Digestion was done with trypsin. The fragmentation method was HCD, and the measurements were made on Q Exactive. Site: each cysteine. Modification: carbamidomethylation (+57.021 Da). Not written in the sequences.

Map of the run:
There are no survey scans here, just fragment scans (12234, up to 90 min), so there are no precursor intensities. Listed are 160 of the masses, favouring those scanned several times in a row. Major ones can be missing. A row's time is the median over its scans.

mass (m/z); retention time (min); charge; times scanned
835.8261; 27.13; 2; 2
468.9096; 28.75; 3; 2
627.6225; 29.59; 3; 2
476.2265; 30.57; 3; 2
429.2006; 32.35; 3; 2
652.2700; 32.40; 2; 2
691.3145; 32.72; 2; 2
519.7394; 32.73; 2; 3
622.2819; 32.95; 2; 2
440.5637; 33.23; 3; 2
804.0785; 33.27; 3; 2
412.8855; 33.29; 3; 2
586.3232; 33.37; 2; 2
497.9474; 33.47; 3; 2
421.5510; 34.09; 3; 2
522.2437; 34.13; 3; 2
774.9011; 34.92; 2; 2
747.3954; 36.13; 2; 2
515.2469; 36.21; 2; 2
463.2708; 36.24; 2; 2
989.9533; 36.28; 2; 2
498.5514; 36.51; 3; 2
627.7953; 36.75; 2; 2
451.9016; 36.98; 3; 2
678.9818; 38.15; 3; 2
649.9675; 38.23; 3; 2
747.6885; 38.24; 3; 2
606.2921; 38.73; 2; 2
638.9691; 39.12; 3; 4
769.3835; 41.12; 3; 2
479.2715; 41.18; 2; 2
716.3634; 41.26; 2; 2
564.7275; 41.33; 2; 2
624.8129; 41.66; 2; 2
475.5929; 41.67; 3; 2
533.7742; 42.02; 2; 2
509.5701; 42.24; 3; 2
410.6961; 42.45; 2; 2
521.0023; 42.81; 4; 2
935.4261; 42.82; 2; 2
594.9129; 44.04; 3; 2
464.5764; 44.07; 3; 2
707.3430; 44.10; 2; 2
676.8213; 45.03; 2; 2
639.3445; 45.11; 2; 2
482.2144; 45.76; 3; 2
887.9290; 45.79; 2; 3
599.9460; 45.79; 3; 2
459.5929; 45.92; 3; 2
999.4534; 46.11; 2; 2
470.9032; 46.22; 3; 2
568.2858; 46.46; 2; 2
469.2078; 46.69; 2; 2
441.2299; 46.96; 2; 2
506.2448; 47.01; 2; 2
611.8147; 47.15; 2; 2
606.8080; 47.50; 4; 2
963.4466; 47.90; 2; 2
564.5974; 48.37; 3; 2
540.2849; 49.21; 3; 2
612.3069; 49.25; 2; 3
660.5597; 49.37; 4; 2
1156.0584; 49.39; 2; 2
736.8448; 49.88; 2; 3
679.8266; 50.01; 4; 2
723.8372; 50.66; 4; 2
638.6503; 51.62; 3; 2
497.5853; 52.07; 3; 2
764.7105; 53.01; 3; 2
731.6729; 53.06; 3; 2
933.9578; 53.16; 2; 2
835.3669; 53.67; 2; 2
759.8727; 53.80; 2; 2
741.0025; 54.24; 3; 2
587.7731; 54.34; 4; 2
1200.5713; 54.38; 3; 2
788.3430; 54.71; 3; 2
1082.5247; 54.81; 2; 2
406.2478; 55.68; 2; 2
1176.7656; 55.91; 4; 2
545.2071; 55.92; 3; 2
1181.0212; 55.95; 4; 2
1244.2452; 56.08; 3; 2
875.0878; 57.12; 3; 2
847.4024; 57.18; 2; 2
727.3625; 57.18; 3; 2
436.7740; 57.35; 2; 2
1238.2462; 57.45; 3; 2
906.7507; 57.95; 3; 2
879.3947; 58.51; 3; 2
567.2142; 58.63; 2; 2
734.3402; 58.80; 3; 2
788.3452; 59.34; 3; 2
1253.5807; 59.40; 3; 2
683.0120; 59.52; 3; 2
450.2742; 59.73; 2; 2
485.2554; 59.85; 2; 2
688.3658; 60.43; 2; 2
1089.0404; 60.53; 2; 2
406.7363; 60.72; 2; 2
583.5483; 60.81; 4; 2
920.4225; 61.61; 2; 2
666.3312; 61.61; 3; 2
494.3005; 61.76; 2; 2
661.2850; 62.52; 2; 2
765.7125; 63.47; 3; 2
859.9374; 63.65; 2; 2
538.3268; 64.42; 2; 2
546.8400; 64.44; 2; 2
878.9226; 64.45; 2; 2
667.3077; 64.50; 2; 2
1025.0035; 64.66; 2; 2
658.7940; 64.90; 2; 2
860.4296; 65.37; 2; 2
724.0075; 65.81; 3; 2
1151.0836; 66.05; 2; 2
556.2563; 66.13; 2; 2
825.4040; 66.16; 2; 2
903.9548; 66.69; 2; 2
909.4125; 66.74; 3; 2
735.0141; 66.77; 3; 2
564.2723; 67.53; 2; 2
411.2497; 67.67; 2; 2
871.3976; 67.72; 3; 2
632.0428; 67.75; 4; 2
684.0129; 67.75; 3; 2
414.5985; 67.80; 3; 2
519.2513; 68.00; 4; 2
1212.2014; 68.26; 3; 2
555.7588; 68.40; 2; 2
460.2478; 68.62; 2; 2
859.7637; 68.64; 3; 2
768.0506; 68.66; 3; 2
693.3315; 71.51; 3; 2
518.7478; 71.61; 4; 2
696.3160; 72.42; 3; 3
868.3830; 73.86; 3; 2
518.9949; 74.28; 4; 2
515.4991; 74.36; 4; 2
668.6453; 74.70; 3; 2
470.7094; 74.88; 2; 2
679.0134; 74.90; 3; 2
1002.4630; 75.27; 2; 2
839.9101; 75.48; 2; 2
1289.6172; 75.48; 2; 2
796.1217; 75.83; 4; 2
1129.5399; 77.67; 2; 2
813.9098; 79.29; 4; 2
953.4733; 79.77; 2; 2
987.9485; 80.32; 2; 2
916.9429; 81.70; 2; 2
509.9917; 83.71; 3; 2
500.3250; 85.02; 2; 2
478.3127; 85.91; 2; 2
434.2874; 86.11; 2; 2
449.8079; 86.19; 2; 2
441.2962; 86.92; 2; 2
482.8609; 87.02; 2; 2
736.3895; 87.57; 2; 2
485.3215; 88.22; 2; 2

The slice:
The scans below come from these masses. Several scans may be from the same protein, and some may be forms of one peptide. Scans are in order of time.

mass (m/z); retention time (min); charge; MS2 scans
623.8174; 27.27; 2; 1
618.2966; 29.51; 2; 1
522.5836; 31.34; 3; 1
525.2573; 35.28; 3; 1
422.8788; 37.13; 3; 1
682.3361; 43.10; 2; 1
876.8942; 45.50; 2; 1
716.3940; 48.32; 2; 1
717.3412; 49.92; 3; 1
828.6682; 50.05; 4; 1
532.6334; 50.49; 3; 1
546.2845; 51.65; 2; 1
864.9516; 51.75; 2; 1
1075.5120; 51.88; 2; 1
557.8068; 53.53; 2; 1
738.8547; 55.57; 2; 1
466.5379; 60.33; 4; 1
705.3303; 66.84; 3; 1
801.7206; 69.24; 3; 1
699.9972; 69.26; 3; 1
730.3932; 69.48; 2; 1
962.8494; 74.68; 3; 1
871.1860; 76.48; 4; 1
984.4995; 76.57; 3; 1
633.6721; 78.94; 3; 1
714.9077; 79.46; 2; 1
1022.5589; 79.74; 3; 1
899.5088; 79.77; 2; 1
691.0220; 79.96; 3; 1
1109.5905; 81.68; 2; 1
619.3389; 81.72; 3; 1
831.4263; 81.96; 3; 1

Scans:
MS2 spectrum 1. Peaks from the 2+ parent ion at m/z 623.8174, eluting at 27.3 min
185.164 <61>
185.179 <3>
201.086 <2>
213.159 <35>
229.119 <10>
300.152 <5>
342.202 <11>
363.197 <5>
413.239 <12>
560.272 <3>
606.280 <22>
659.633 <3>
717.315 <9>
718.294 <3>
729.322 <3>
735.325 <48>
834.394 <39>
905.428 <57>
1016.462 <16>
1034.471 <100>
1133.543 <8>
ID: IVEAVENESTR
P(correct): 99%
Assigned peaks:
m/z 185.164: a2
m/z 201.086: EA internal
m/z 213.159: b2
m/z 229.119: VE internal
m/z 300.152: VEA internal
m/z 342.202: b3
m/z 363.197: y3
m/z 413.239: b4
m/z 606.280: y5
m/z 717.315: y6-H2O
m/z 718.294: y6-NH3
m/z 735.325: y6
m/z 834.394: y7
m/z 905.428: y8
m/z 1016.462: y9-H2O
m/z 1034.471: y9
m/z 1133.543: y10

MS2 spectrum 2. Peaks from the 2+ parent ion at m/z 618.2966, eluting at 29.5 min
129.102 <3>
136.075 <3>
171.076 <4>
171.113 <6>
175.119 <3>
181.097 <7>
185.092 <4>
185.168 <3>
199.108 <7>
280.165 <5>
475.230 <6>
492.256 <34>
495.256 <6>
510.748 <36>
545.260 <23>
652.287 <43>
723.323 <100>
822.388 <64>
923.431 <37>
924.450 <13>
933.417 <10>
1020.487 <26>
ID: AGSPTVACPGYR
P(correct): 99%
Assigned peaks:
m/z 136.075: immonium Y
m/z 171.113: VA internal
m/z 175.119: y1
m/z 181.097: PT-H2O internal
m/z 185.092: SP internal
m/z 199.108: PT internal
m/z 475.230: y4-NH3
m/z 492.256: y4
m/z 495.256: b6-H2O
m/z 510.748: y9++
m/z 545.260: y10-H2O++
m/z 652.287: y5
m/z 723.323: y6
m/z 822.388: y7
m/z 923.431: y8
m/z 1020.487: y9

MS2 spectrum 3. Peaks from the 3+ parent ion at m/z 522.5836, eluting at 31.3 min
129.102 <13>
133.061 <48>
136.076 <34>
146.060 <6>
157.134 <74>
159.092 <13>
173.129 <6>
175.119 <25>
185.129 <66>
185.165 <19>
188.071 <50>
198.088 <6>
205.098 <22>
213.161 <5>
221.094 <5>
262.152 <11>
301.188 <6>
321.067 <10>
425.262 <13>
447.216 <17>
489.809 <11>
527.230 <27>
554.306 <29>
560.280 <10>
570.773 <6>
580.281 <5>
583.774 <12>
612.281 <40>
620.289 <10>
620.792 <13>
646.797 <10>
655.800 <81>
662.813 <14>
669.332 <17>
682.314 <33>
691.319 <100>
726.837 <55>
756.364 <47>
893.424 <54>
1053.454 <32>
ID: LAASGLCHSDEHLR
P(correct): 90%
Assigned peaks:
m/z 157.134: a2
m/z 175.119: y1
m/z 185.129: b2
m/z 425.262: y3
m/z 447.216: y7++
m/z 527.230: y8++
m/z 554.306: y4
m/z 583.774: y9++
m/z 612.281: y10++
m/z 646.797: y11-H2O++
m/z 655.800: y11++
m/z 669.332: y5
m/z 682.314: y12-H2O++
m/z 691.319: y12++
m/z 726.837: y13++
m/z 756.364: y6
m/z 893.424: y7
m/z 1053.454: y8

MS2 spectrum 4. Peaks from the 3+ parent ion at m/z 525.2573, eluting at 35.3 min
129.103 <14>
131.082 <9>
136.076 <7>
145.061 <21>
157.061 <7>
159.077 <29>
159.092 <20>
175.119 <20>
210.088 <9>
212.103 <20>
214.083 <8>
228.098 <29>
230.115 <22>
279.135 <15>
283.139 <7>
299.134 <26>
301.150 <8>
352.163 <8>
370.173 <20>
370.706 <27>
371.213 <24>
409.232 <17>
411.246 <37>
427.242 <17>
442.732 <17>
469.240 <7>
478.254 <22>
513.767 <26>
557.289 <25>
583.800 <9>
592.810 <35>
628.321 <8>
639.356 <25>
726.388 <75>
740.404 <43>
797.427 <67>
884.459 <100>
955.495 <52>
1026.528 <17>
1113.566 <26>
ID: GSSSAASAASASIDHVR
P(correct): 99%
Assigned peaks:
m/z 131.082: SA-CO internal
m/z 145.061: b2
m/z 159.077: SA internal
m/z 175.119: y1
m/z 212.103: SAA-H2O internal
m/z 214.083: b3-H2O
m/z 230.115: SAA internal
m/z 301.150: AASA internal
m/z 352.163: DHV internal
m/z 411.246: y3
m/z 442.732: y8++
m/z 469.240: y9-H2O++
m/z 478.254: y9++
m/z 513.767: y10++
m/z 557.289: y11++
m/z 583.800: y12-H2O++
m/z 592.810: y12++
m/z 628.321: y13++
m/z 639.356: y5
m/z 726.388: y6
m/z 797.427: y7
m/z 884.459: y8
m/z 955.495: y9
m/z 1026.528: y10
m/z 1113.566: y11

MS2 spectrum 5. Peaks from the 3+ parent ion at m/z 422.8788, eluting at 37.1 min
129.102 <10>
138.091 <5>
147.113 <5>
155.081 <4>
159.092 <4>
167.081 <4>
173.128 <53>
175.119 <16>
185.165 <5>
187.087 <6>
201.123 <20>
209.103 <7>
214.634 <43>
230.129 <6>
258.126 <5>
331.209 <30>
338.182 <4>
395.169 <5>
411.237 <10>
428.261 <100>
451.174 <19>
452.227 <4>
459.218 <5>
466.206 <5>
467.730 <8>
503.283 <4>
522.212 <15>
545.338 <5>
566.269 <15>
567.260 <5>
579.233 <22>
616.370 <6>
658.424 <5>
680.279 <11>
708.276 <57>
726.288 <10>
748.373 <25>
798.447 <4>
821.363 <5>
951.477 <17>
ID: EMAHAGELPGVR
P(correct): 90%
Assigned peaks:
m/z 155.081: PG internal
m/z 175.119: y1
m/z 209.103: AH internal
m/z 214.634: y4++
m/z 331.209: y3
m/z 395.169: HAGE internal
m/z 411.237: y4-NH3
m/z 428.261: y4
m/z 451.174: b4-H2O
m/z 522.212: b5-H2O
m/z 579.233: b6-H2O
m/z 708.276: b7-H2O
m/z 726.288: b7
m/z 798.447: y8
m/z 821.363: b8-H2O

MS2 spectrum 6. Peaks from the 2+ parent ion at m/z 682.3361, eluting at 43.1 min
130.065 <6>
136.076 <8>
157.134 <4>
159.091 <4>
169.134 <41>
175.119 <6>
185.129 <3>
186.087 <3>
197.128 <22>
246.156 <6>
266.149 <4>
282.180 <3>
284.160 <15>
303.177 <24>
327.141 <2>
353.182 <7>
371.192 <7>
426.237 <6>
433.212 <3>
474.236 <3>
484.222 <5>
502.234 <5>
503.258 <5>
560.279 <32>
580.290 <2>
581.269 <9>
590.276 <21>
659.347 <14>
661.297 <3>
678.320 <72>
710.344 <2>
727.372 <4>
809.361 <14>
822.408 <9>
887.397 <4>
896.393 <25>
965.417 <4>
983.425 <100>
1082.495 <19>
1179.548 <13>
ID: LAPVSSMPYDGAR
P(correct): 99%
Assigned peaks:
m/z 136.076: immonium Y
m/z 157.134: a2
m/z 169.134: PV-CO internal
m/z 175.119: y1
m/z 185.129: b2
m/z 197.128: PV internal
m/z 246.156: y2
m/z 266.149: PVS-H2O internal
m/z 282.180: b3
m/z 284.160: PVS internal
m/z 303.177: y3
m/z 371.192: PVSS internal
m/z 502.234: PVSSM internal
m/z 581.269: y5
m/z 590.276: y11++
m/z 661.297: y6-NH3
m/z 678.320: y6
m/z 809.361: y7
m/z 896.393: y8
m/z 965.417: y9-H2O
m/z 983.425: y9
m/z 1082.495: y10
m/z 1179.548: y11

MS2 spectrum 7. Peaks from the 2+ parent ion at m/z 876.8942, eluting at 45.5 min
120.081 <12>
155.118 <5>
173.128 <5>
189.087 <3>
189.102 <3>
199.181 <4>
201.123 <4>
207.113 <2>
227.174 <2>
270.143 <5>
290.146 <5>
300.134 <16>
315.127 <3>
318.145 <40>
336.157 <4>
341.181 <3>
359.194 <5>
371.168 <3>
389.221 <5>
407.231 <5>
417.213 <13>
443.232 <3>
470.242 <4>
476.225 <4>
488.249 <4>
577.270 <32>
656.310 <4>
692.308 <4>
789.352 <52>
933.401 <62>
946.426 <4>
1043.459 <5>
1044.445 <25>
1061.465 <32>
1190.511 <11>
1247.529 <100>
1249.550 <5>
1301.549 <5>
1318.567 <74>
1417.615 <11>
ID: FSTVAGEQGSPDTWRD
P(correct): 99%
Assigned peaks:
m/z 120.081: immonium F
m/z 173.128: TV-CO internal
m/z 189.087: ST internal
m/z 201.123: TV internal
m/z 207.113: a2
m/z 290.146: y2
m/z 318.145: b3-H2O
m/z 336.157: b3
m/z 359.194: STVA internal
m/z 417.213: b4-H2O
m/z 476.225: y3
m/z 488.249: b5-H2O
m/z 577.270: y4
m/z 692.308: y5
m/z 789.352: y6
m/z 933.401: y8
m/z 946.426: b10-H2O
m/z 1061.465: y9
m/z 1190.511: y10
m/z 1247.529: y11
m/z 1301.549: y12-NH3
m/z 1318.567: y12
m/z 1417.615: y13

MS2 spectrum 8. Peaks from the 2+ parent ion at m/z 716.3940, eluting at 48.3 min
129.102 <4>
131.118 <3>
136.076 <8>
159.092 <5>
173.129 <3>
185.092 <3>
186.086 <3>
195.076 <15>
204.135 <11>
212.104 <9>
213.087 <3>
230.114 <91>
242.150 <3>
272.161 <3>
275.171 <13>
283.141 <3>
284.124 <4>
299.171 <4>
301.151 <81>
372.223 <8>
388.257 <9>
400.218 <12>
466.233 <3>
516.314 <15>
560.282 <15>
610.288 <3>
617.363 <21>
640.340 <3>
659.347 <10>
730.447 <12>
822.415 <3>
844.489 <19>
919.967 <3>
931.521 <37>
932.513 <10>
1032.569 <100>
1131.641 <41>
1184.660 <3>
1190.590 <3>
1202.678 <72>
ID: TQAVTSNLTGALAGK
P(correct): 99%
Assigned peaks:
m/z 129.102: y1-H2O
m/z 204.135: y2
m/z 212.104: b2-H2O
m/z 213.087: b2-NH3
m/z 230.114: b2
m/z 242.150: GAL internal
m/z 272.161: AVT internal
m/z 275.171: y3
m/z 283.141: b3-H2O
m/z 284.124: b3-NH3
m/z 299.171: QAV internal
m/z 301.151: b3
m/z 372.223: a4
m/z 388.257: y4
m/z 400.218: b4
m/z 516.314: y6
m/z 617.363: y7
m/z 730.447: y8
m/z 844.489: y9
m/z 931.521: y10
m/z 1032.569: y11
m/z 1131.641: y12
m/z 1184.660: y13-H2O
m/z 1202.678: y13

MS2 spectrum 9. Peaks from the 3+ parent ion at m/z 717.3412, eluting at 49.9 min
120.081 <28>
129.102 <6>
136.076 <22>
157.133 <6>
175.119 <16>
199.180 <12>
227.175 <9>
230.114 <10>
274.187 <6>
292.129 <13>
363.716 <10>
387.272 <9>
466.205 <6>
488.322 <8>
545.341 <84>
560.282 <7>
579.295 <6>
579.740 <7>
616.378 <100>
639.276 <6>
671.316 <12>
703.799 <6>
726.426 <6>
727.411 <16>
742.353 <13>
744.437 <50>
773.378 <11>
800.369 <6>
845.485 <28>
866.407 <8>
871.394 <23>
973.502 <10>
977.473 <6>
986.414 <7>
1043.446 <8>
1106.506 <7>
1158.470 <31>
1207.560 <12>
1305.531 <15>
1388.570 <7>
ID: AGYIEHAEDGDFTQAGTLVR
P(correct): 99%
Assigned peaks:
m/z 120.081: immonium F
m/z 136.076: immonium Y
m/z 175.119: y1
m/z 230.114: TQ internal
m/z 274.187: y2
m/z 292.129: b3
m/z 363.716: y7-H2O++
m/z 387.272: y3
m/z 488.322: y4
m/z 545.341: y5
m/z 579.740: b11++
m/z 616.378: y6
m/z 671.316: b6
m/z 703.799: b13++
m/z 726.426: y7-H2O
m/z 727.411: y7-NH3
m/z 742.353: b7
m/z 744.437: y7
m/z 800.369: y15-NH3++
m/z 845.485: y8
m/z 871.394: b8
m/z 986.414: b9
m/z 1043.446: b10
m/z 1158.470: b11
m/z 1305.531: b12
m/z 1388.570: b13-H2O

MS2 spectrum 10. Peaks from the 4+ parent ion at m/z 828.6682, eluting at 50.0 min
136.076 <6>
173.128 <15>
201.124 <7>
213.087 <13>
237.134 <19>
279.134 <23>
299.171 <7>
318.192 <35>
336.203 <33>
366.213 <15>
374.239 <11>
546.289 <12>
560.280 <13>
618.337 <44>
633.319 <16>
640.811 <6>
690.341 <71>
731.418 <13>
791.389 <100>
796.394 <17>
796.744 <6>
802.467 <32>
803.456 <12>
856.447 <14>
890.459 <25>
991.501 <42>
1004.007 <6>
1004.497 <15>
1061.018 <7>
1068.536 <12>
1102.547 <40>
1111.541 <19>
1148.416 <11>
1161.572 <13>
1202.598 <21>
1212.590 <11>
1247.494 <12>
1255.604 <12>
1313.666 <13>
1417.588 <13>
ID: HVVPGQIAPDAIDGTHPTAEGGTVTVTGSGDNIK
P(correct): 90%
Assigned peaks:
m/z 173.128: TV-CO internal
m/z 201.124: TV internal
m/z 213.087: PD internal
m/z 237.134: b2
m/z 299.171: GQI internal
m/z 318.192: b3-H2O
m/z 336.203: b3
m/z 366.213: b7++
m/z 374.239: y3
m/z 546.289: y5
m/z 618.337: b6
m/z 633.319: y6
m/z 690.341: y7
m/z 731.418: b7
m/z 791.389: y8
m/z 796.394: b16-NH3++
m/z 802.467: b8
m/z 890.459: y9
m/z 991.501: y10
m/z 1004.007: b20++
m/z 1061.018: b22++
m/z 1068.536: b11-NH3
m/z 1102.547: b23-H2O++
m/z 1111.541: b23++
m/z 1202.598: b25-H2O++
m/z 1255.604: y26++
m/z 1313.666: b13

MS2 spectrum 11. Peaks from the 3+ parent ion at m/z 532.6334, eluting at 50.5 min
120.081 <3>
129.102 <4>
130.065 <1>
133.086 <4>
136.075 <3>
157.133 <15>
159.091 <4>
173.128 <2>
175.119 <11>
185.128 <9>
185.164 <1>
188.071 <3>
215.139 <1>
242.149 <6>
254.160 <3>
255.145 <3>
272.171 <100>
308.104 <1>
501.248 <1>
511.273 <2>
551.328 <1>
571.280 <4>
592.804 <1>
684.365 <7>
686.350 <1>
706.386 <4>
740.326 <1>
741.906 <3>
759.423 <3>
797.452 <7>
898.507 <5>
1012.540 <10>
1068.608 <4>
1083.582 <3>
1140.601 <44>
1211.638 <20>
ID: LAGANTIIAIDRDPR
P(correct): 90%
Assigned peaks:
m/z 157.133: a2
m/z 175.119: y1
m/z 185.128: b2
m/z 215.139: TI internal
m/z 242.149: b3
m/z 254.160: y2-H2O
m/z 255.145: y2-NH3
m/z 272.171: y2
m/z 706.386: y13++
m/z 741.906: y14++
m/z 1068.608: y9

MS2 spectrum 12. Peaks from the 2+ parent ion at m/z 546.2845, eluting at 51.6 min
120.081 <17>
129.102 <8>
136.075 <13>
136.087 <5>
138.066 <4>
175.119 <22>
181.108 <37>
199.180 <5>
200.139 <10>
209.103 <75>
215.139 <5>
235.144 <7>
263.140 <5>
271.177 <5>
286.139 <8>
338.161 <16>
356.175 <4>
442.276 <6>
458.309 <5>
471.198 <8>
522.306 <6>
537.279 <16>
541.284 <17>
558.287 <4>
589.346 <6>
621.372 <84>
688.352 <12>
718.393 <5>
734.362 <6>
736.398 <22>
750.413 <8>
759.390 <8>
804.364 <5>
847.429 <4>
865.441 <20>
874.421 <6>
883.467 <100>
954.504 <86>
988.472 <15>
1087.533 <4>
ID: HAFDYGLIR
P(correct): 99%
Assigned peaks:
m/z 120.081: immonium F
m/z 136.075: immonium Y
m/z 175.119: y1
m/z 181.108: a2
m/z 209.103: b2
m/z 271.177: y2-NH3
m/z 338.161: b3-H2O
m/z 356.175: b3
m/z 458.309: y4
m/z 471.198: b4
m/z 537.279: p-H2O++
m/z 621.372: y5
m/z 718.393: y6-H2O
m/z 736.398: y6
m/z 804.364: b7
m/z 883.467: y7
m/z 954.504: y8

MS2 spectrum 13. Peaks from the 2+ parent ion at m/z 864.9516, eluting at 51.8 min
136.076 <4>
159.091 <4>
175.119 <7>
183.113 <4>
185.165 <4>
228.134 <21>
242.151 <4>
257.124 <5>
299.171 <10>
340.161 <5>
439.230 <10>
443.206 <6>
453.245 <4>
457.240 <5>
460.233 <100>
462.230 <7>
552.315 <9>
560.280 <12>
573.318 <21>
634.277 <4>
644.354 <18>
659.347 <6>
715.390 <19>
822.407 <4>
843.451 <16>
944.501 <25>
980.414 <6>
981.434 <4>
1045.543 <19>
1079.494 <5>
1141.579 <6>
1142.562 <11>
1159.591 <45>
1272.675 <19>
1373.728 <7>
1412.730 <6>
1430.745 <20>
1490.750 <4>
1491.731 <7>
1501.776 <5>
ID: GAVAGTLNTTQAALPGMR
P(correct): 90%
Assigned peaks:
m/z 175.119: y1
m/z 228.134: b3
m/z 242.151: AVA internal
m/z 299.171: b4
m/z 439.230: b6-H2O
m/z 443.206: y4-NH3
m/z 457.240: b6
m/z 460.233: y4
m/z 552.315: b7-H2O
m/z 573.318: y5
m/z 644.354: y6
m/z 715.390: y7
m/z 843.451: y8
m/z 944.501: y9
m/z 1045.543: y10
m/z 1141.579: y11-H2O
m/z 1142.562: y11-NH3
m/z 1159.591: y11
m/z 1272.675: y12
m/z 1373.728: y13
m/z 1412.730: y14-H2O
m/z 1430.745: y14
m/z 1501.776: y15

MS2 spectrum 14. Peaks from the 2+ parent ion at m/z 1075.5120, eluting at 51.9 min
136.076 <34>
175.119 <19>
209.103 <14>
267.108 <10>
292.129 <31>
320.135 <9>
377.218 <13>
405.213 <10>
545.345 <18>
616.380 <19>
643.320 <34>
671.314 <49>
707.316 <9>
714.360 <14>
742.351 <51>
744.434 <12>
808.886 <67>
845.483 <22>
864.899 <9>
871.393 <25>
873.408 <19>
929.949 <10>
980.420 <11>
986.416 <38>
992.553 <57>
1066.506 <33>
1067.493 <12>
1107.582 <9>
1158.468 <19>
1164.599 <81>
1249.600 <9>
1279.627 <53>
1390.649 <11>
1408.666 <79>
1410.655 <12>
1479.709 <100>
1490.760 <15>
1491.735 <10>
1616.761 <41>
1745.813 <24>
Same neutral mass as scan 9, in a different charge state, but 2 min later. Shared peaks include that scan's b8, b9, b11, y1, y5, y6, y7 and y8.
ID: AGYIEHAEDGDFTQAGTLVR
P(correct): 99%
Assigned peaks:
m/z 136.076: immonium Y
m/z 175.119: y1
m/z 209.103: HA internal
m/z 267.108: EH internal
m/z 292.129: b3
m/z 377.218: a4
m/z 405.213: b4
m/z 545.345: y5
m/z 616.380: y6
m/z 643.320: a6
m/z 671.314: b6
m/z 714.360: a7
m/z 742.351: b7
m/z 744.434: y7
m/z 808.886: y15++
m/z 845.483: y8
m/z 864.899: y16-NH3++
m/z 871.393: b8
m/z 873.408: y16++
m/z 929.949: y17++
m/z 986.416: b9
m/z 992.553: y9
m/z 1066.506: p-H2O++
m/z 1107.582: y10
m/z 1158.468: b11
m/z 1164.599: y11
m/z 1279.627: y12
m/z 1390.649: y13-H2O
m/z 1408.666: y13
m/z 1479.709: y14
m/z 1616.761: y15
m/z 1745.813: y16

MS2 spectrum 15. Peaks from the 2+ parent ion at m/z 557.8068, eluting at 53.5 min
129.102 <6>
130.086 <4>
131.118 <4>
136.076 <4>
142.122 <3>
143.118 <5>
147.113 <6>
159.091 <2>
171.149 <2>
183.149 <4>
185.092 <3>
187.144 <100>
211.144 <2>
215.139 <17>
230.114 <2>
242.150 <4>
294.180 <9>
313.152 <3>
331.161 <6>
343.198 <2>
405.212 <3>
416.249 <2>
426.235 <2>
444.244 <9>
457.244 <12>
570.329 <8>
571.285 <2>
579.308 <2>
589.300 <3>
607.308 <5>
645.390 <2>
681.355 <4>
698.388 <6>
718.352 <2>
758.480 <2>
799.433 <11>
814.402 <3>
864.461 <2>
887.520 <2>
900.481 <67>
ID: TITTQLYFK
P(correct): 90%
Assigned peaks:
m/z 129.102: y1-H2O
m/z 130.086: y1-NH3
m/z 136.076: immonium Y
m/z 147.113: y1
m/z 187.144: a2
m/z 215.139: b2
m/z 230.114: TQ internal
m/z 242.150: QL internal
m/z 294.180: y2
m/z 313.152: TTQ-H2O internal
m/z 331.161: TTQ internal
m/z 343.198: TQL internal
m/z 405.212: QLY internal
m/z 444.244: ITTQ internal
m/z 457.244: y3
m/z 570.329: y4
m/z 681.355: y5-NH3
m/z 698.388: y5
m/z 799.433: y6
m/z 900.481: y7

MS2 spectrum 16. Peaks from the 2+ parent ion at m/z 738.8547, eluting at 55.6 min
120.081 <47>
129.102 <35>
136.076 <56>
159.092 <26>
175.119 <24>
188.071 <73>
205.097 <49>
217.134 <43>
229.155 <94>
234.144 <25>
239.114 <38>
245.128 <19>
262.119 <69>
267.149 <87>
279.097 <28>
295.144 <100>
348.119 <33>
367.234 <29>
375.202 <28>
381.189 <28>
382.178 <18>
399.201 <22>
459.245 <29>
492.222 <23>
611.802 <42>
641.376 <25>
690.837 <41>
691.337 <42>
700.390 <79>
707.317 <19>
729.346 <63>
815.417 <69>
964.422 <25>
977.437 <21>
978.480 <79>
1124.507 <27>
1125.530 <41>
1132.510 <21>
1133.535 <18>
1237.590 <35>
ID: HTIFGEVLDDDSK via the M+1 peak
P(correct): 75%
Other candidates: another sequence or form (prob. 25%)
Assigned peaks:
m/z 120.081: immonium F
m/z 129.102: y1-H2O
m/z 234.144: y2
m/z 239.114: b2
m/z 729.346: p-H2O++
m/z 977.437: y9
m/z 1124.507: y10
m/z 1237.590: y11

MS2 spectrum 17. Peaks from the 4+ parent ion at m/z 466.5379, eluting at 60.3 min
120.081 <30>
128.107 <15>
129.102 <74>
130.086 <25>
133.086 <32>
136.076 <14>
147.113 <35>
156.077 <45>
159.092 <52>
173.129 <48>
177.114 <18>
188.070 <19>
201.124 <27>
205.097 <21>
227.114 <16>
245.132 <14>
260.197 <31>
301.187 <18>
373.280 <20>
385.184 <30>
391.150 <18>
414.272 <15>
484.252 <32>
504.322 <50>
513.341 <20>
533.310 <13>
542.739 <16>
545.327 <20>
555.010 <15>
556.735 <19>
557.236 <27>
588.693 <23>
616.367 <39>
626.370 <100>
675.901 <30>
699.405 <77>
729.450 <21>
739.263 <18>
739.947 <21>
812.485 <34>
ID: VTAIKVPVDKIGEVIGPK
P(correct): 99%
Assigned peaks:
m/z 129.102: y1-H2O
m/z 130.086: y1-NH3
m/z 147.113: y1
m/z 173.129: a2
m/z 201.124: b2
m/z 301.187: y3
m/z 414.272: y4
m/z 513.341: b5
m/z 555.010: y16+++
m/z 588.693: y17+++
m/z 626.370: y12++
m/z 675.901: b13++
m/z 699.405: y7
m/z 739.947: y14++
m/z 812.485: y8

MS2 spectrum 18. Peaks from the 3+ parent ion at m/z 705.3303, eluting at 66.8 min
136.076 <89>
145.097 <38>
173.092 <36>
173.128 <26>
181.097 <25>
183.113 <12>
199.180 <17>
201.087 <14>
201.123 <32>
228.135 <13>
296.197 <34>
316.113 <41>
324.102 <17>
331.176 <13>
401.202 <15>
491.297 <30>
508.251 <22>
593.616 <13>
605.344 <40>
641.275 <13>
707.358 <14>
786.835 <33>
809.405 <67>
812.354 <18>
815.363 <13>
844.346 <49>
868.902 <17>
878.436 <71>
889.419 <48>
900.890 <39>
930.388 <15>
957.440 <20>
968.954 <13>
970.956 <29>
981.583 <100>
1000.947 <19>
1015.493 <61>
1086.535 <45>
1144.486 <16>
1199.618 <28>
ID: LSLLDGAYHDVDSSEM(ox)AFK
P(correct): 99%
Assigned peaks:
m/z 136.076: immonium Y
m/z 173.128: a2
m/z 183.113: y3++
m/z 201.123: b2
m/z 296.197: b3-H2O
m/z 641.275: y11++
m/z 786.835: y14++
m/z 812.354: y15-CH4SO++
m/z 815.363: y7
m/z 844.346: y15++
m/z 900.890: y16++
m/z 930.388: y8
m/z 957.440: y17++
m/z 968.954: y18-CH4SO++
m/z 1000.947: y18++
m/z 1144.486: y10

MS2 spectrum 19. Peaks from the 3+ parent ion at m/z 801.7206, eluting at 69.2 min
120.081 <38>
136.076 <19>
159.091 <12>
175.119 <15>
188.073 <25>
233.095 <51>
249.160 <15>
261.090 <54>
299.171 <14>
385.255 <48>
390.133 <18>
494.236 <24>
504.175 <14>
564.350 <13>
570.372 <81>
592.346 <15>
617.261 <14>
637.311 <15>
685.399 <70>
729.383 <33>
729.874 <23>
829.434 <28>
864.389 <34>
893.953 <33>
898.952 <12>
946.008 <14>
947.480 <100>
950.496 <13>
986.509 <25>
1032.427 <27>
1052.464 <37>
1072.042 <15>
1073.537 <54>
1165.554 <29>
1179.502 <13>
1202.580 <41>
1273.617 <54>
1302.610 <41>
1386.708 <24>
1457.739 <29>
ID: MEENLESIALAESWDN(deam)GKPIR
P(correct): 99%
Assigned peaks:
m/z 159.091: immonium W
m/z 175.119: y1
m/z 233.095: a2
m/z 261.090: b2
m/z 385.255: y3
m/z 390.133: b3
m/z 504.175: b4
m/z 570.372: y5
m/z 617.261: b5
m/z 637.311: y11++
m/z 685.399: y6
m/z 829.434: y15++
m/z 893.953: y16++
m/z 950.496: y17++
m/z 986.509: y8
m/z 1072.042: y19++
m/z 1073.537: y9
m/z 1202.580: y10
m/z 1273.617: y11
m/z 1386.708: y12
m/z 1457.739: y13

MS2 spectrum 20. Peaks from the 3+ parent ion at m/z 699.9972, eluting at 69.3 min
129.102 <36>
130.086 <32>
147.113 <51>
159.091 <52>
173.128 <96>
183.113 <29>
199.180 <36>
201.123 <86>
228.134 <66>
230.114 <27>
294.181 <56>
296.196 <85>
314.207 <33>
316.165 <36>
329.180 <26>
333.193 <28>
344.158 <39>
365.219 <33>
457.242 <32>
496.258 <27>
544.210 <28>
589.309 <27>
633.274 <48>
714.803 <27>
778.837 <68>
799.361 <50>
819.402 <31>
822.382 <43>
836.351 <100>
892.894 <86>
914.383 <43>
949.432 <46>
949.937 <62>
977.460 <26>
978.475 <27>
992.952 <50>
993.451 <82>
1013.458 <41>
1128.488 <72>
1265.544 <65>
Relative to scan 18, this peptide measures about 16.00 Da lighter. The peaks in common include that scan's b2 and y3++. Moved by the same mass, divided by the ion's charge: scan 18's y7 to 799.361, y8 to 914.383, y10 to 1128.488, y11++ to 633.274, y14++ to 778.837.
ID: LSLLDGAYHDVDSSEMAFK
P(correct): 99%
Assigned peaks:
m/z 129.102: y1-H2O
m/z 130.086: y1-NH3
m/z 147.113: y1
m/z 173.128: a2
m/z 183.113: y3++
m/z 201.123: b2
m/z 294.181: y2
m/z 296.196: b3-H2O
m/z 314.207: b3
m/z 365.219: y3
m/z 496.258: y4
m/z 633.274: y11++
m/z 714.803: y12++
m/z 778.837: y14++
m/z 799.361: y7
m/z 836.351: y15++
m/z 892.894: y16++
m/z 914.383: y8
m/z 949.432: y17++
m/z 949.937: y17++ isotope
m/z 992.952: y18++
m/z 993.451: y18++ isotope
m/z 1013.458: y9
m/z 1128.488: y10
m/z 1265.544: y11

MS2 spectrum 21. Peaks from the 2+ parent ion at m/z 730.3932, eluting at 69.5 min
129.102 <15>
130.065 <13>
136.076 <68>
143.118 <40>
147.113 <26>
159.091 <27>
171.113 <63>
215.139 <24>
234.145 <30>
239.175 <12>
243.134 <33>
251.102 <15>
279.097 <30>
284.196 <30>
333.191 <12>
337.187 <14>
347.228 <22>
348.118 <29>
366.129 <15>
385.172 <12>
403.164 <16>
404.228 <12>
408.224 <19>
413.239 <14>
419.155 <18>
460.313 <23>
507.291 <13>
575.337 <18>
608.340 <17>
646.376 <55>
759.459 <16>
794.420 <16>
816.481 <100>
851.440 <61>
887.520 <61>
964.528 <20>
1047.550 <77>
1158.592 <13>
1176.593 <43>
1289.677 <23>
ID: AVLECAGIADILSK
P(correct): 99%
Assigned peaks:
m/z 129.102: y1-H2O
m/z 143.118: a2
m/z 147.113: y1
m/z 171.113: b2
m/z 215.139: LE-CO internal
m/z 234.145: y2
m/z 243.134: LE internal
m/z 284.196: b3
m/z 347.228: y3
m/z 403.164: LEC internal
m/z 413.239: b4
m/z 460.313: y4
m/z 575.337: y5
m/z 646.376: y6
m/z 759.459: y7
m/z 816.481: y8
m/z 887.520: y9
m/z 1047.550: y10
m/z 1176.593: y11
m/z 1289.677: y12

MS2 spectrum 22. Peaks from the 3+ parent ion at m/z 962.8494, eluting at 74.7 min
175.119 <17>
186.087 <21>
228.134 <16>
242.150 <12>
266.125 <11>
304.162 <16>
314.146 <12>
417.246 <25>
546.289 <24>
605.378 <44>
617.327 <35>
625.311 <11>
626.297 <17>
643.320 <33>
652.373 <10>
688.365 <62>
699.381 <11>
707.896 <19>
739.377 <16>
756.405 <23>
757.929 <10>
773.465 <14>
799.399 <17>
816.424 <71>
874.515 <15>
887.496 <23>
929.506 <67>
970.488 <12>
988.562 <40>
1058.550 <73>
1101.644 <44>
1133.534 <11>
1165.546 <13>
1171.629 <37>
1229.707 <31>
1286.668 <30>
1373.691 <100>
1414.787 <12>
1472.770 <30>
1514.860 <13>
ID: ILIHQPATGGIQGQVSDLEIQAAEIER
P(correct): 99%
Assigned peaks:
m/z 175.119: y1
m/z 186.087: QG internal
m/z 228.134: QV internal
m/z 242.150: IQ internal
m/z 266.125: HQ internal
m/z 304.162: y2
m/z 314.146: QGQ internal
m/z 417.246: y3
m/z 546.289: y4
m/z 605.378: b5
m/z 617.327: y5
m/z 688.365: y6
m/z 699.381: b14-NH3++
m/z 707.896: b14++
m/z 773.465: b7
m/z 799.399: y7-NH3
m/z 816.424: y7
m/z 874.515: b8
m/z 929.506: y8
m/z 988.562: b10
m/z 1058.550: y9
m/z 1101.644: b11
m/z 1171.629: y10
m/z 1229.707: b12
m/z 1286.668: y11
m/z 1373.691: y12
m/z 1414.787: b14
m/z 1472.770: y13

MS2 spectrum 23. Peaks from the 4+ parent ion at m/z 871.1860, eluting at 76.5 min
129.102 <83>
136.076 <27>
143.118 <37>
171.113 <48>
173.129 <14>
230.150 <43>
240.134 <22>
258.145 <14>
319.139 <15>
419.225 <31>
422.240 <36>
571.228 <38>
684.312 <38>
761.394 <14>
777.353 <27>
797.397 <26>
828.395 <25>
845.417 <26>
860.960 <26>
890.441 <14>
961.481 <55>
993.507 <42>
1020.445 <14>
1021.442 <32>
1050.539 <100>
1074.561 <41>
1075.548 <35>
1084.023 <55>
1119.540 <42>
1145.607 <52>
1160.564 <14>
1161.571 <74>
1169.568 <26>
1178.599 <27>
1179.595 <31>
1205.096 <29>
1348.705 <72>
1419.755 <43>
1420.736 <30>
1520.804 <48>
ID: TKPTTNNFGIAVASDDESLTAGIQGPVLLHDHY
P(correct): 98%
Assigned peaks:
m/z 136.076: immonium Y
m/z 143.118: GI-CO internal
m/z 171.113: GI internal
m/z 230.150: b2
m/z 240.134: VAS-H2O internal
m/z 258.145: VAS internal
m/z 319.139: y2
m/z 571.228: y4
m/z 684.312: y5
m/z 797.397: y6
m/z 860.960: y16++
m/z 961.481: b9
m/z 1050.539: y9
m/z 1074.561: b10
m/z 1084.023: y20++
m/z 1119.540: y21++
m/z 1145.607: b11
m/z 1161.571: y10-NH3
m/z 1178.599: y10
m/z 1179.595: y10 isotope
m/z 1348.705: y12
m/z 1419.755: y13
m/z 1520.804: y14

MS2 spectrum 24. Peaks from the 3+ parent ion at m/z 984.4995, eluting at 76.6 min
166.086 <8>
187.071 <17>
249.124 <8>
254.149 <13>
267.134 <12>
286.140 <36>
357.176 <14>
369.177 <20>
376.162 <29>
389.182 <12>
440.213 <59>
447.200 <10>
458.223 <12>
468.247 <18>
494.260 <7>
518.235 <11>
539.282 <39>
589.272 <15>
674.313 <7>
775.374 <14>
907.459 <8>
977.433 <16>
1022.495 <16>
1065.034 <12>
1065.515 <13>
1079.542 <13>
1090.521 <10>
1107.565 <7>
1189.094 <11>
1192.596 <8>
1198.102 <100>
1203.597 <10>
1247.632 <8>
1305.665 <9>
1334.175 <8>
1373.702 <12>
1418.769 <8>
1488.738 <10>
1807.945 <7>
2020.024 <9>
ID: DAVATVPGLGSGLSTHDGLLLSDSVAAAHGY
P(correct): 99%
Assigned peaks:
m/z 187.071: b2
m/z 254.149: VPG internal
m/z 286.140: b3
m/z 357.176: b4
m/z 376.162: y3
m/z 440.213: b5-H2O
m/z 447.200: y4
m/z 458.223: b5
m/z 518.235: y5
m/z 539.282: b6-H2O
m/z 589.272: y6
m/z 775.374: y8
m/z 977.433: y10
m/z 1090.521: y11
m/z 1189.094: y25-H2O++
m/z 1198.102: y25++
m/z 1203.597: y12
m/z 1247.632: y26++
m/z 1373.702: y14
m/z 1488.738: y15

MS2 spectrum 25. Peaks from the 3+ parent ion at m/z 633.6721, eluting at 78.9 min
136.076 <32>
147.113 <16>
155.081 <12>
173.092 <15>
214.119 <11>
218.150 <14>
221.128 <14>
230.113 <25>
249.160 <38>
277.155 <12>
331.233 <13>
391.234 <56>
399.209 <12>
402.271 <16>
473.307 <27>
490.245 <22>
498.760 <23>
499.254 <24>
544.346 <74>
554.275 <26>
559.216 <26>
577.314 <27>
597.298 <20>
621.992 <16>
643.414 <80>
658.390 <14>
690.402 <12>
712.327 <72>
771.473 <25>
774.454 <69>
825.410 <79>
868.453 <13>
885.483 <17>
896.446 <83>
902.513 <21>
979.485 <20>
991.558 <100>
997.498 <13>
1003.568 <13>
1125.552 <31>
ID: DIRPDDLATQMVAAALAK
P(correct): 99%
Assigned peaks:
m/z 147.113: y1
m/z 155.081: AT-H2O internal
m/z 173.092: AT internal
m/z 214.119: AAA internal
m/z 218.150: y2
m/z 230.113: TQ internal
m/z 331.233: y3
m/z 402.271: y4
m/z 473.307: y5
m/z 490.245: b9-H2O++
m/z 499.254: b9++
m/z 544.346: y6
m/z 554.275: b10-H2O++
m/z 597.298: b5
m/z 643.414: y7
m/z 712.327: b6
m/z 774.454: y8
m/z 825.410: b7
m/z 868.453: a8
m/z 885.483: y9-NH3
m/z 896.446: b8
m/z 902.513: y9
m/z 979.485: b9-H2O
m/z 997.498: b9
m/z 1003.568: y10
m/z 1125.552: b10

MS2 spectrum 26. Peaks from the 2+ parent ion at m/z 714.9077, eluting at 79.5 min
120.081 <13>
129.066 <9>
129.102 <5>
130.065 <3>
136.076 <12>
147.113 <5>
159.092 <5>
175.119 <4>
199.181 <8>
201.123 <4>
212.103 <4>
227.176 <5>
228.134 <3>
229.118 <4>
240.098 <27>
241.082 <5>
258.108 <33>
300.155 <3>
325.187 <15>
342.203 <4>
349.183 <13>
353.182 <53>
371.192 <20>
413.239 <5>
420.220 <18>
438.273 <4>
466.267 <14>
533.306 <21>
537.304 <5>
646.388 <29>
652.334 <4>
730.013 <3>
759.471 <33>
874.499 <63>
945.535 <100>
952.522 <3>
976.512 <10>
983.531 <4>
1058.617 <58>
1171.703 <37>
ID: EQLLADILLASSR
P(correct): 99%
Assigned peaks:
m/z 175.119: y1
m/z 199.181: LL-CO internal
m/z 201.123: DI-CO internal
m/z 227.176: LL internal
m/z 229.118: DI internal
m/z 240.098: b2-H2O
m/z 241.082: b2-NH3
m/z 258.108: b2
m/z 300.155: LAD internal
m/z 342.203: DIL internal
m/z 349.183: y3
m/z 353.182: b3-H2O
m/z 371.192: b3
m/z 413.239: LLAD internal
m/z 420.220: y4
m/z 466.267: b4-H2O
m/z 533.306: y5
m/z 537.304: b5-H2O
m/z 646.388: y6
m/z 652.334: b6-H2O
m/z 759.471: y7
m/z 874.499: y8
m/z 945.535: y9
m/z 1058.617: y10
m/z 1171.703: y11

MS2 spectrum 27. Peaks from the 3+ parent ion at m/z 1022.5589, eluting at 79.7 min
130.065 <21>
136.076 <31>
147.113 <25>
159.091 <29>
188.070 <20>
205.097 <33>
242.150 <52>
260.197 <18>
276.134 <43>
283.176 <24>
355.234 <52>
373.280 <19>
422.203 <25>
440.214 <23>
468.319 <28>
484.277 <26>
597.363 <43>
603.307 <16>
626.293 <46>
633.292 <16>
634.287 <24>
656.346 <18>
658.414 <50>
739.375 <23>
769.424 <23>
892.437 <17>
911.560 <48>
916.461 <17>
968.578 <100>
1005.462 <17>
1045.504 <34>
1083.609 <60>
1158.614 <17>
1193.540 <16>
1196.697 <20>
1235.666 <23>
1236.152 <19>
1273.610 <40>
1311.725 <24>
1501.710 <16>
ID: AAVLLEPGKPFEIM(ox)ELDLDGPGVGEVLIK
P(correct): 90%
Assigned peaks:
m/z 147.113: y1
m/z 242.150: b3
m/z 260.197: y2
m/z 283.176: PGK internal
m/z 355.234: b4
m/z 373.280: y3
m/z 440.214: PGVGE internal
m/z 468.319: b5
m/z 597.363: b6
m/z 634.287: PFEIM(ox) internal
m/z 656.346: PGKPFE internal
m/z 658.414: y6
m/z 911.560: y9
m/z 968.578: y10
m/z 1083.609: y11
m/z 1196.697: y12
m/z 1235.666: b12-NH3
m/z 1311.725: y13

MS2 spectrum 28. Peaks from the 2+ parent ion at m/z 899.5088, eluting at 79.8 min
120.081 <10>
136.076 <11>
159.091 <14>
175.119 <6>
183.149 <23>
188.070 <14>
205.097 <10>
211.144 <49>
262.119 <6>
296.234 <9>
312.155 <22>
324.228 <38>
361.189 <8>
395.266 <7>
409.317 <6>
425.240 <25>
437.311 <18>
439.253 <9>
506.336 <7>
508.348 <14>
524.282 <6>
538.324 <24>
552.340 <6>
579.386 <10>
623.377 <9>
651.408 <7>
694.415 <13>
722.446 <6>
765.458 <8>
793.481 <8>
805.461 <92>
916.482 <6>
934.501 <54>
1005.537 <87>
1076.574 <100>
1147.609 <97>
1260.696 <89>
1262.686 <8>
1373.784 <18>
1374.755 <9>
ID: DVPLILAAAEPIASVYR
P(correct): 99%
Assigned peaks:
m/z 136.076: immonium Y
m/z 175.119: y1
m/z 183.149: PL-CO internal
m/z 211.144: PL internal
m/z 312.155: b3
m/z 324.228: PLI internal
m/z 425.240: b4
m/z 437.311: PLIL internal
m/z 508.348: PLILA internal
m/z 524.282: y4
m/z 538.324: b5
m/z 579.386: PLILAA internal
m/z 651.408: b6
m/z 722.446: b7
m/z 793.481: b8
m/z 805.461: y7
m/z 916.482: y8-H2O
m/z 934.501: y8
m/z 1005.537: y9
m/z 1076.574: y10
m/z 1147.609: y11
m/z 1260.696: y12
m/z 1373.784: y13

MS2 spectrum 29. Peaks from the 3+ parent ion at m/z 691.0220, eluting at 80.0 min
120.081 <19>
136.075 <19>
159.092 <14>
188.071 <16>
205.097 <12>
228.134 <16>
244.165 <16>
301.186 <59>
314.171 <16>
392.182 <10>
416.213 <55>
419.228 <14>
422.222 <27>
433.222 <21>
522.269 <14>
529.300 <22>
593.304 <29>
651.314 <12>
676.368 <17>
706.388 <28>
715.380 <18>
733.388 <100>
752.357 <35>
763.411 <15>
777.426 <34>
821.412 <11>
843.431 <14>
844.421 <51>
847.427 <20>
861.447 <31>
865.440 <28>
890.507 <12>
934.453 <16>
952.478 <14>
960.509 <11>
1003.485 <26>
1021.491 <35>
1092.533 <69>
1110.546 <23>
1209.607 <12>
ID: YTALDPYTGAQLALAEAFR
P(correct): 90%
Assigned peaks:
m/z 120.081: immonium F
m/z 136.075: immonium Y
m/z 522.269: y4
m/z 593.304: y5
m/z 706.388: y6
m/z 777.426: y7
m/z 890.507: y8

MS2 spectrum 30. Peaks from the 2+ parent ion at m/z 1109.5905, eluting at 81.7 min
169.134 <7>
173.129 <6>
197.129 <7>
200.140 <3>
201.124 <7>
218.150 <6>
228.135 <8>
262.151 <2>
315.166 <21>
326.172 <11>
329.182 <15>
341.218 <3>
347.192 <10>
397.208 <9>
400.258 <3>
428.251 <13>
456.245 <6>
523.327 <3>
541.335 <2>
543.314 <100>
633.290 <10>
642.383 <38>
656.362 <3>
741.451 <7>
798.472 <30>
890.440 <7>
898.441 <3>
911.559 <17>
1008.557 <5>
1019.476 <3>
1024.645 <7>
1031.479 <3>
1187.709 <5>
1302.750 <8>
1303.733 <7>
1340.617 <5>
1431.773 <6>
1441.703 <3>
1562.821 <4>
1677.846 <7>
ID: TVNLLDMEDYLLGVVPVEAK
P(correct): 99%
Assigned peaks:
m/z 169.134: VP-CO internal
m/z 173.129: a2
m/z 197.129: VP internal
m/z 200.140: y2-H2O
m/z 201.124: b2
m/z 218.150: y2
m/z 228.135: NL internal
m/z 315.166: b3
m/z 326.172: PVE internal
m/z 329.182: y3-H2O
m/z 341.218: NLL internal
m/z 347.192: y3
m/z 397.208: PVEA internal
m/z 400.258: a4
m/z 428.251: b4
m/z 456.245: NLLD internal
m/z 523.327: b5-H2O
m/z 541.335: b5
m/z 543.314: y5
m/z 642.383: y6
m/z 656.362: b6
m/z 741.451: y7
m/z 798.472: y8
m/z 898.441: b8-H2O
m/z 911.559: y9
m/z 1024.645: y10
m/z 1031.479: b9
m/z 1187.709: y11
m/z 1431.773: y13
m/z 1562.821: y14
m/z 1677.846: y15

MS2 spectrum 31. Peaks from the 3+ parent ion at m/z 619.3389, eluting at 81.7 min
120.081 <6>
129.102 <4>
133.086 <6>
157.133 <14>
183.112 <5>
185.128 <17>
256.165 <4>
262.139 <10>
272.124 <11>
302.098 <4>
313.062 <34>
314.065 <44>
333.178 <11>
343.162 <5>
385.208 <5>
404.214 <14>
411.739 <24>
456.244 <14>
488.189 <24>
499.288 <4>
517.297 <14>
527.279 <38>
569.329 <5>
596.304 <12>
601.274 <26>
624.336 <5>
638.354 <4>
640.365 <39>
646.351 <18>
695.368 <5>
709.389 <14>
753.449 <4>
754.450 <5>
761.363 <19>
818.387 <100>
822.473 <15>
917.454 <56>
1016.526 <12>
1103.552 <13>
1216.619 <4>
ID: LAAAEAILSVVGDELAADK
P(correct): 99%
Assigned peaks:
m/z 129.102: y1-H2O
m/z 157.133: a2
m/z 185.128: b2
m/z 256.165: b3
m/z 262.139: y2
m/z 272.124: AAE internal
m/z 302.098: GDE internal
m/z 333.178: y3
m/z 343.162: AAAE internal
m/z 385.208: AEAI internal
m/z 404.214: y4
m/z 456.244: b5
m/z 499.288: y5-H2O
m/z 517.297: y5
m/z 527.279: b6
m/z 640.365: b7
m/z 753.449: b8
m/z 761.363: y7
m/z 818.387: y8
m/z 822.473: b9-H2O
m/z 917.454: y9
m/z 1016.526: y10
m/z 1103.552: y11

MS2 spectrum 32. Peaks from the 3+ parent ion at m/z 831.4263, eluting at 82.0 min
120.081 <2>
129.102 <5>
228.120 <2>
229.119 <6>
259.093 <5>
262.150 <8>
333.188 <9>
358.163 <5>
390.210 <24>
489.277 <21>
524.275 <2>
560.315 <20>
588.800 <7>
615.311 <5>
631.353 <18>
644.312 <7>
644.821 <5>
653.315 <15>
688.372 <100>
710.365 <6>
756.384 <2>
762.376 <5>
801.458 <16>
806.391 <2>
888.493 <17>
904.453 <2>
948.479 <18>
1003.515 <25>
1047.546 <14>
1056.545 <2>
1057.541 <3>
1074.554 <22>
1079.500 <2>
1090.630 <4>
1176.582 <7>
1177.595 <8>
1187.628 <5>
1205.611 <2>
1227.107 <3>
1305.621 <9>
ID: GVGSADKFSVVEELADSLGAAVGASR
P(correct): 99%
Assigned peaks:
m/z 120.081: immonium F
m/z 129.102: a2
m/z 229.119: VE internal
m/z 259.093: EE internal
m/z 262.150: y2
m/z 333.188: y3
m/z 358.163: VEE internal
m/z 390.210: y4
m/z 489.277: y5
m/z 524.275: b11++
m/z 560.315: y6
m/z 588.800: b12++
m/z 615.311: b7
m/z 631.353: y7
m/z 644.312: b13-H2O++
m/z 653.315: b13++
m/z 688.372: y8
m/z 762.376: b8
m/z 801.458: y9
m/z 888.493: y10
m/z 948.479: b10
m/z 1003.515: y11
m/z 1047.546: b11
m/z 1056.545: y12-H2O
m/z 1057.541: y12-H2O isotope
m/z 1074.554: y12
m/z 1176.582: b12
m/z 1177.595: b12 isotope
m/z 1187.628: y13
m/z 1305.621: b13

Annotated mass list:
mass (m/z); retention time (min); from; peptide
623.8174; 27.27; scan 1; IVEAVENESTR
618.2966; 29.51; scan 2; AGSPTVACPGYR
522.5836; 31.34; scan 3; LAASGLCHSDEHLR
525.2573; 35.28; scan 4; GSSSAASAASASIDHVR
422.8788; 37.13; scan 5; EMAHAGELPGVR
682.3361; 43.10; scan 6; LAPVSSMPYDGAR
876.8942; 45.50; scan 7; FSTVAGEQGSPDTWRD
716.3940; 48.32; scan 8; TQAVTSNLTGALAGK
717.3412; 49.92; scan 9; AGYIEHAEDGDFTQAGTLVR
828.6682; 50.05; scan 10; HVVPGQIAPDAIDGTHPTAEGGTVTVTGSGDNIK
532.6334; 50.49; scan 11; LAGANTIIAIDRDPR
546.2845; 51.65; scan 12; HAFDYGLIR
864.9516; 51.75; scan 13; GAVAGTLNTTQAALPGMR
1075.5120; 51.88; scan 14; AGYIEHAEDGDFTQAGTLVR
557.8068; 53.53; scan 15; TITTQLYFK
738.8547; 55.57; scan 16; HTIFGEVLDDDSK via the M+1 peak (uncertain)
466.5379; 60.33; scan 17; VTAIKVPVDKIGEVIGPK
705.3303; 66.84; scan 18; LSLLDGAYHDVDSSEM(ox)AFK
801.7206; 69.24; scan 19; MEENLESIALAESWDN(deam)GKPIR
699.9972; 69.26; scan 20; LSLLDGAYHDVDSSEMAFK
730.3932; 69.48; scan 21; AVLECAGIADILSK
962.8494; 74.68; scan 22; ILIHQPATGGIQGQVSDLEIQAAEIER
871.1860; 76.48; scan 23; TKPTTNNFGIAVASDDESLTAGIQGPVLLHDHY
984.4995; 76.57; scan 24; DAVATVPGLGSGLSTHDGLLLSDSVAAAHGY
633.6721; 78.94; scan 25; DIRPDDLATQMVAAALAK
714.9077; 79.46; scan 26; EQLLADILLASSR
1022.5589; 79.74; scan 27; AAVLLEPGKPFEIM(ox)ELDLDGPGVGEVLIK
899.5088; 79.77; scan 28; DVPLILAAAEPIASVYR
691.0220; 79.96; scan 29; YTALDPYTGAQLALAEAFR
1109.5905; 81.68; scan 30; TVNLLDMEDYLLGVVPVEAK
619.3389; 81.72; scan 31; LAAAEAILSVVGDELAADK
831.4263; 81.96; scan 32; GVGSADKFSVVEELADSLGAAVGASR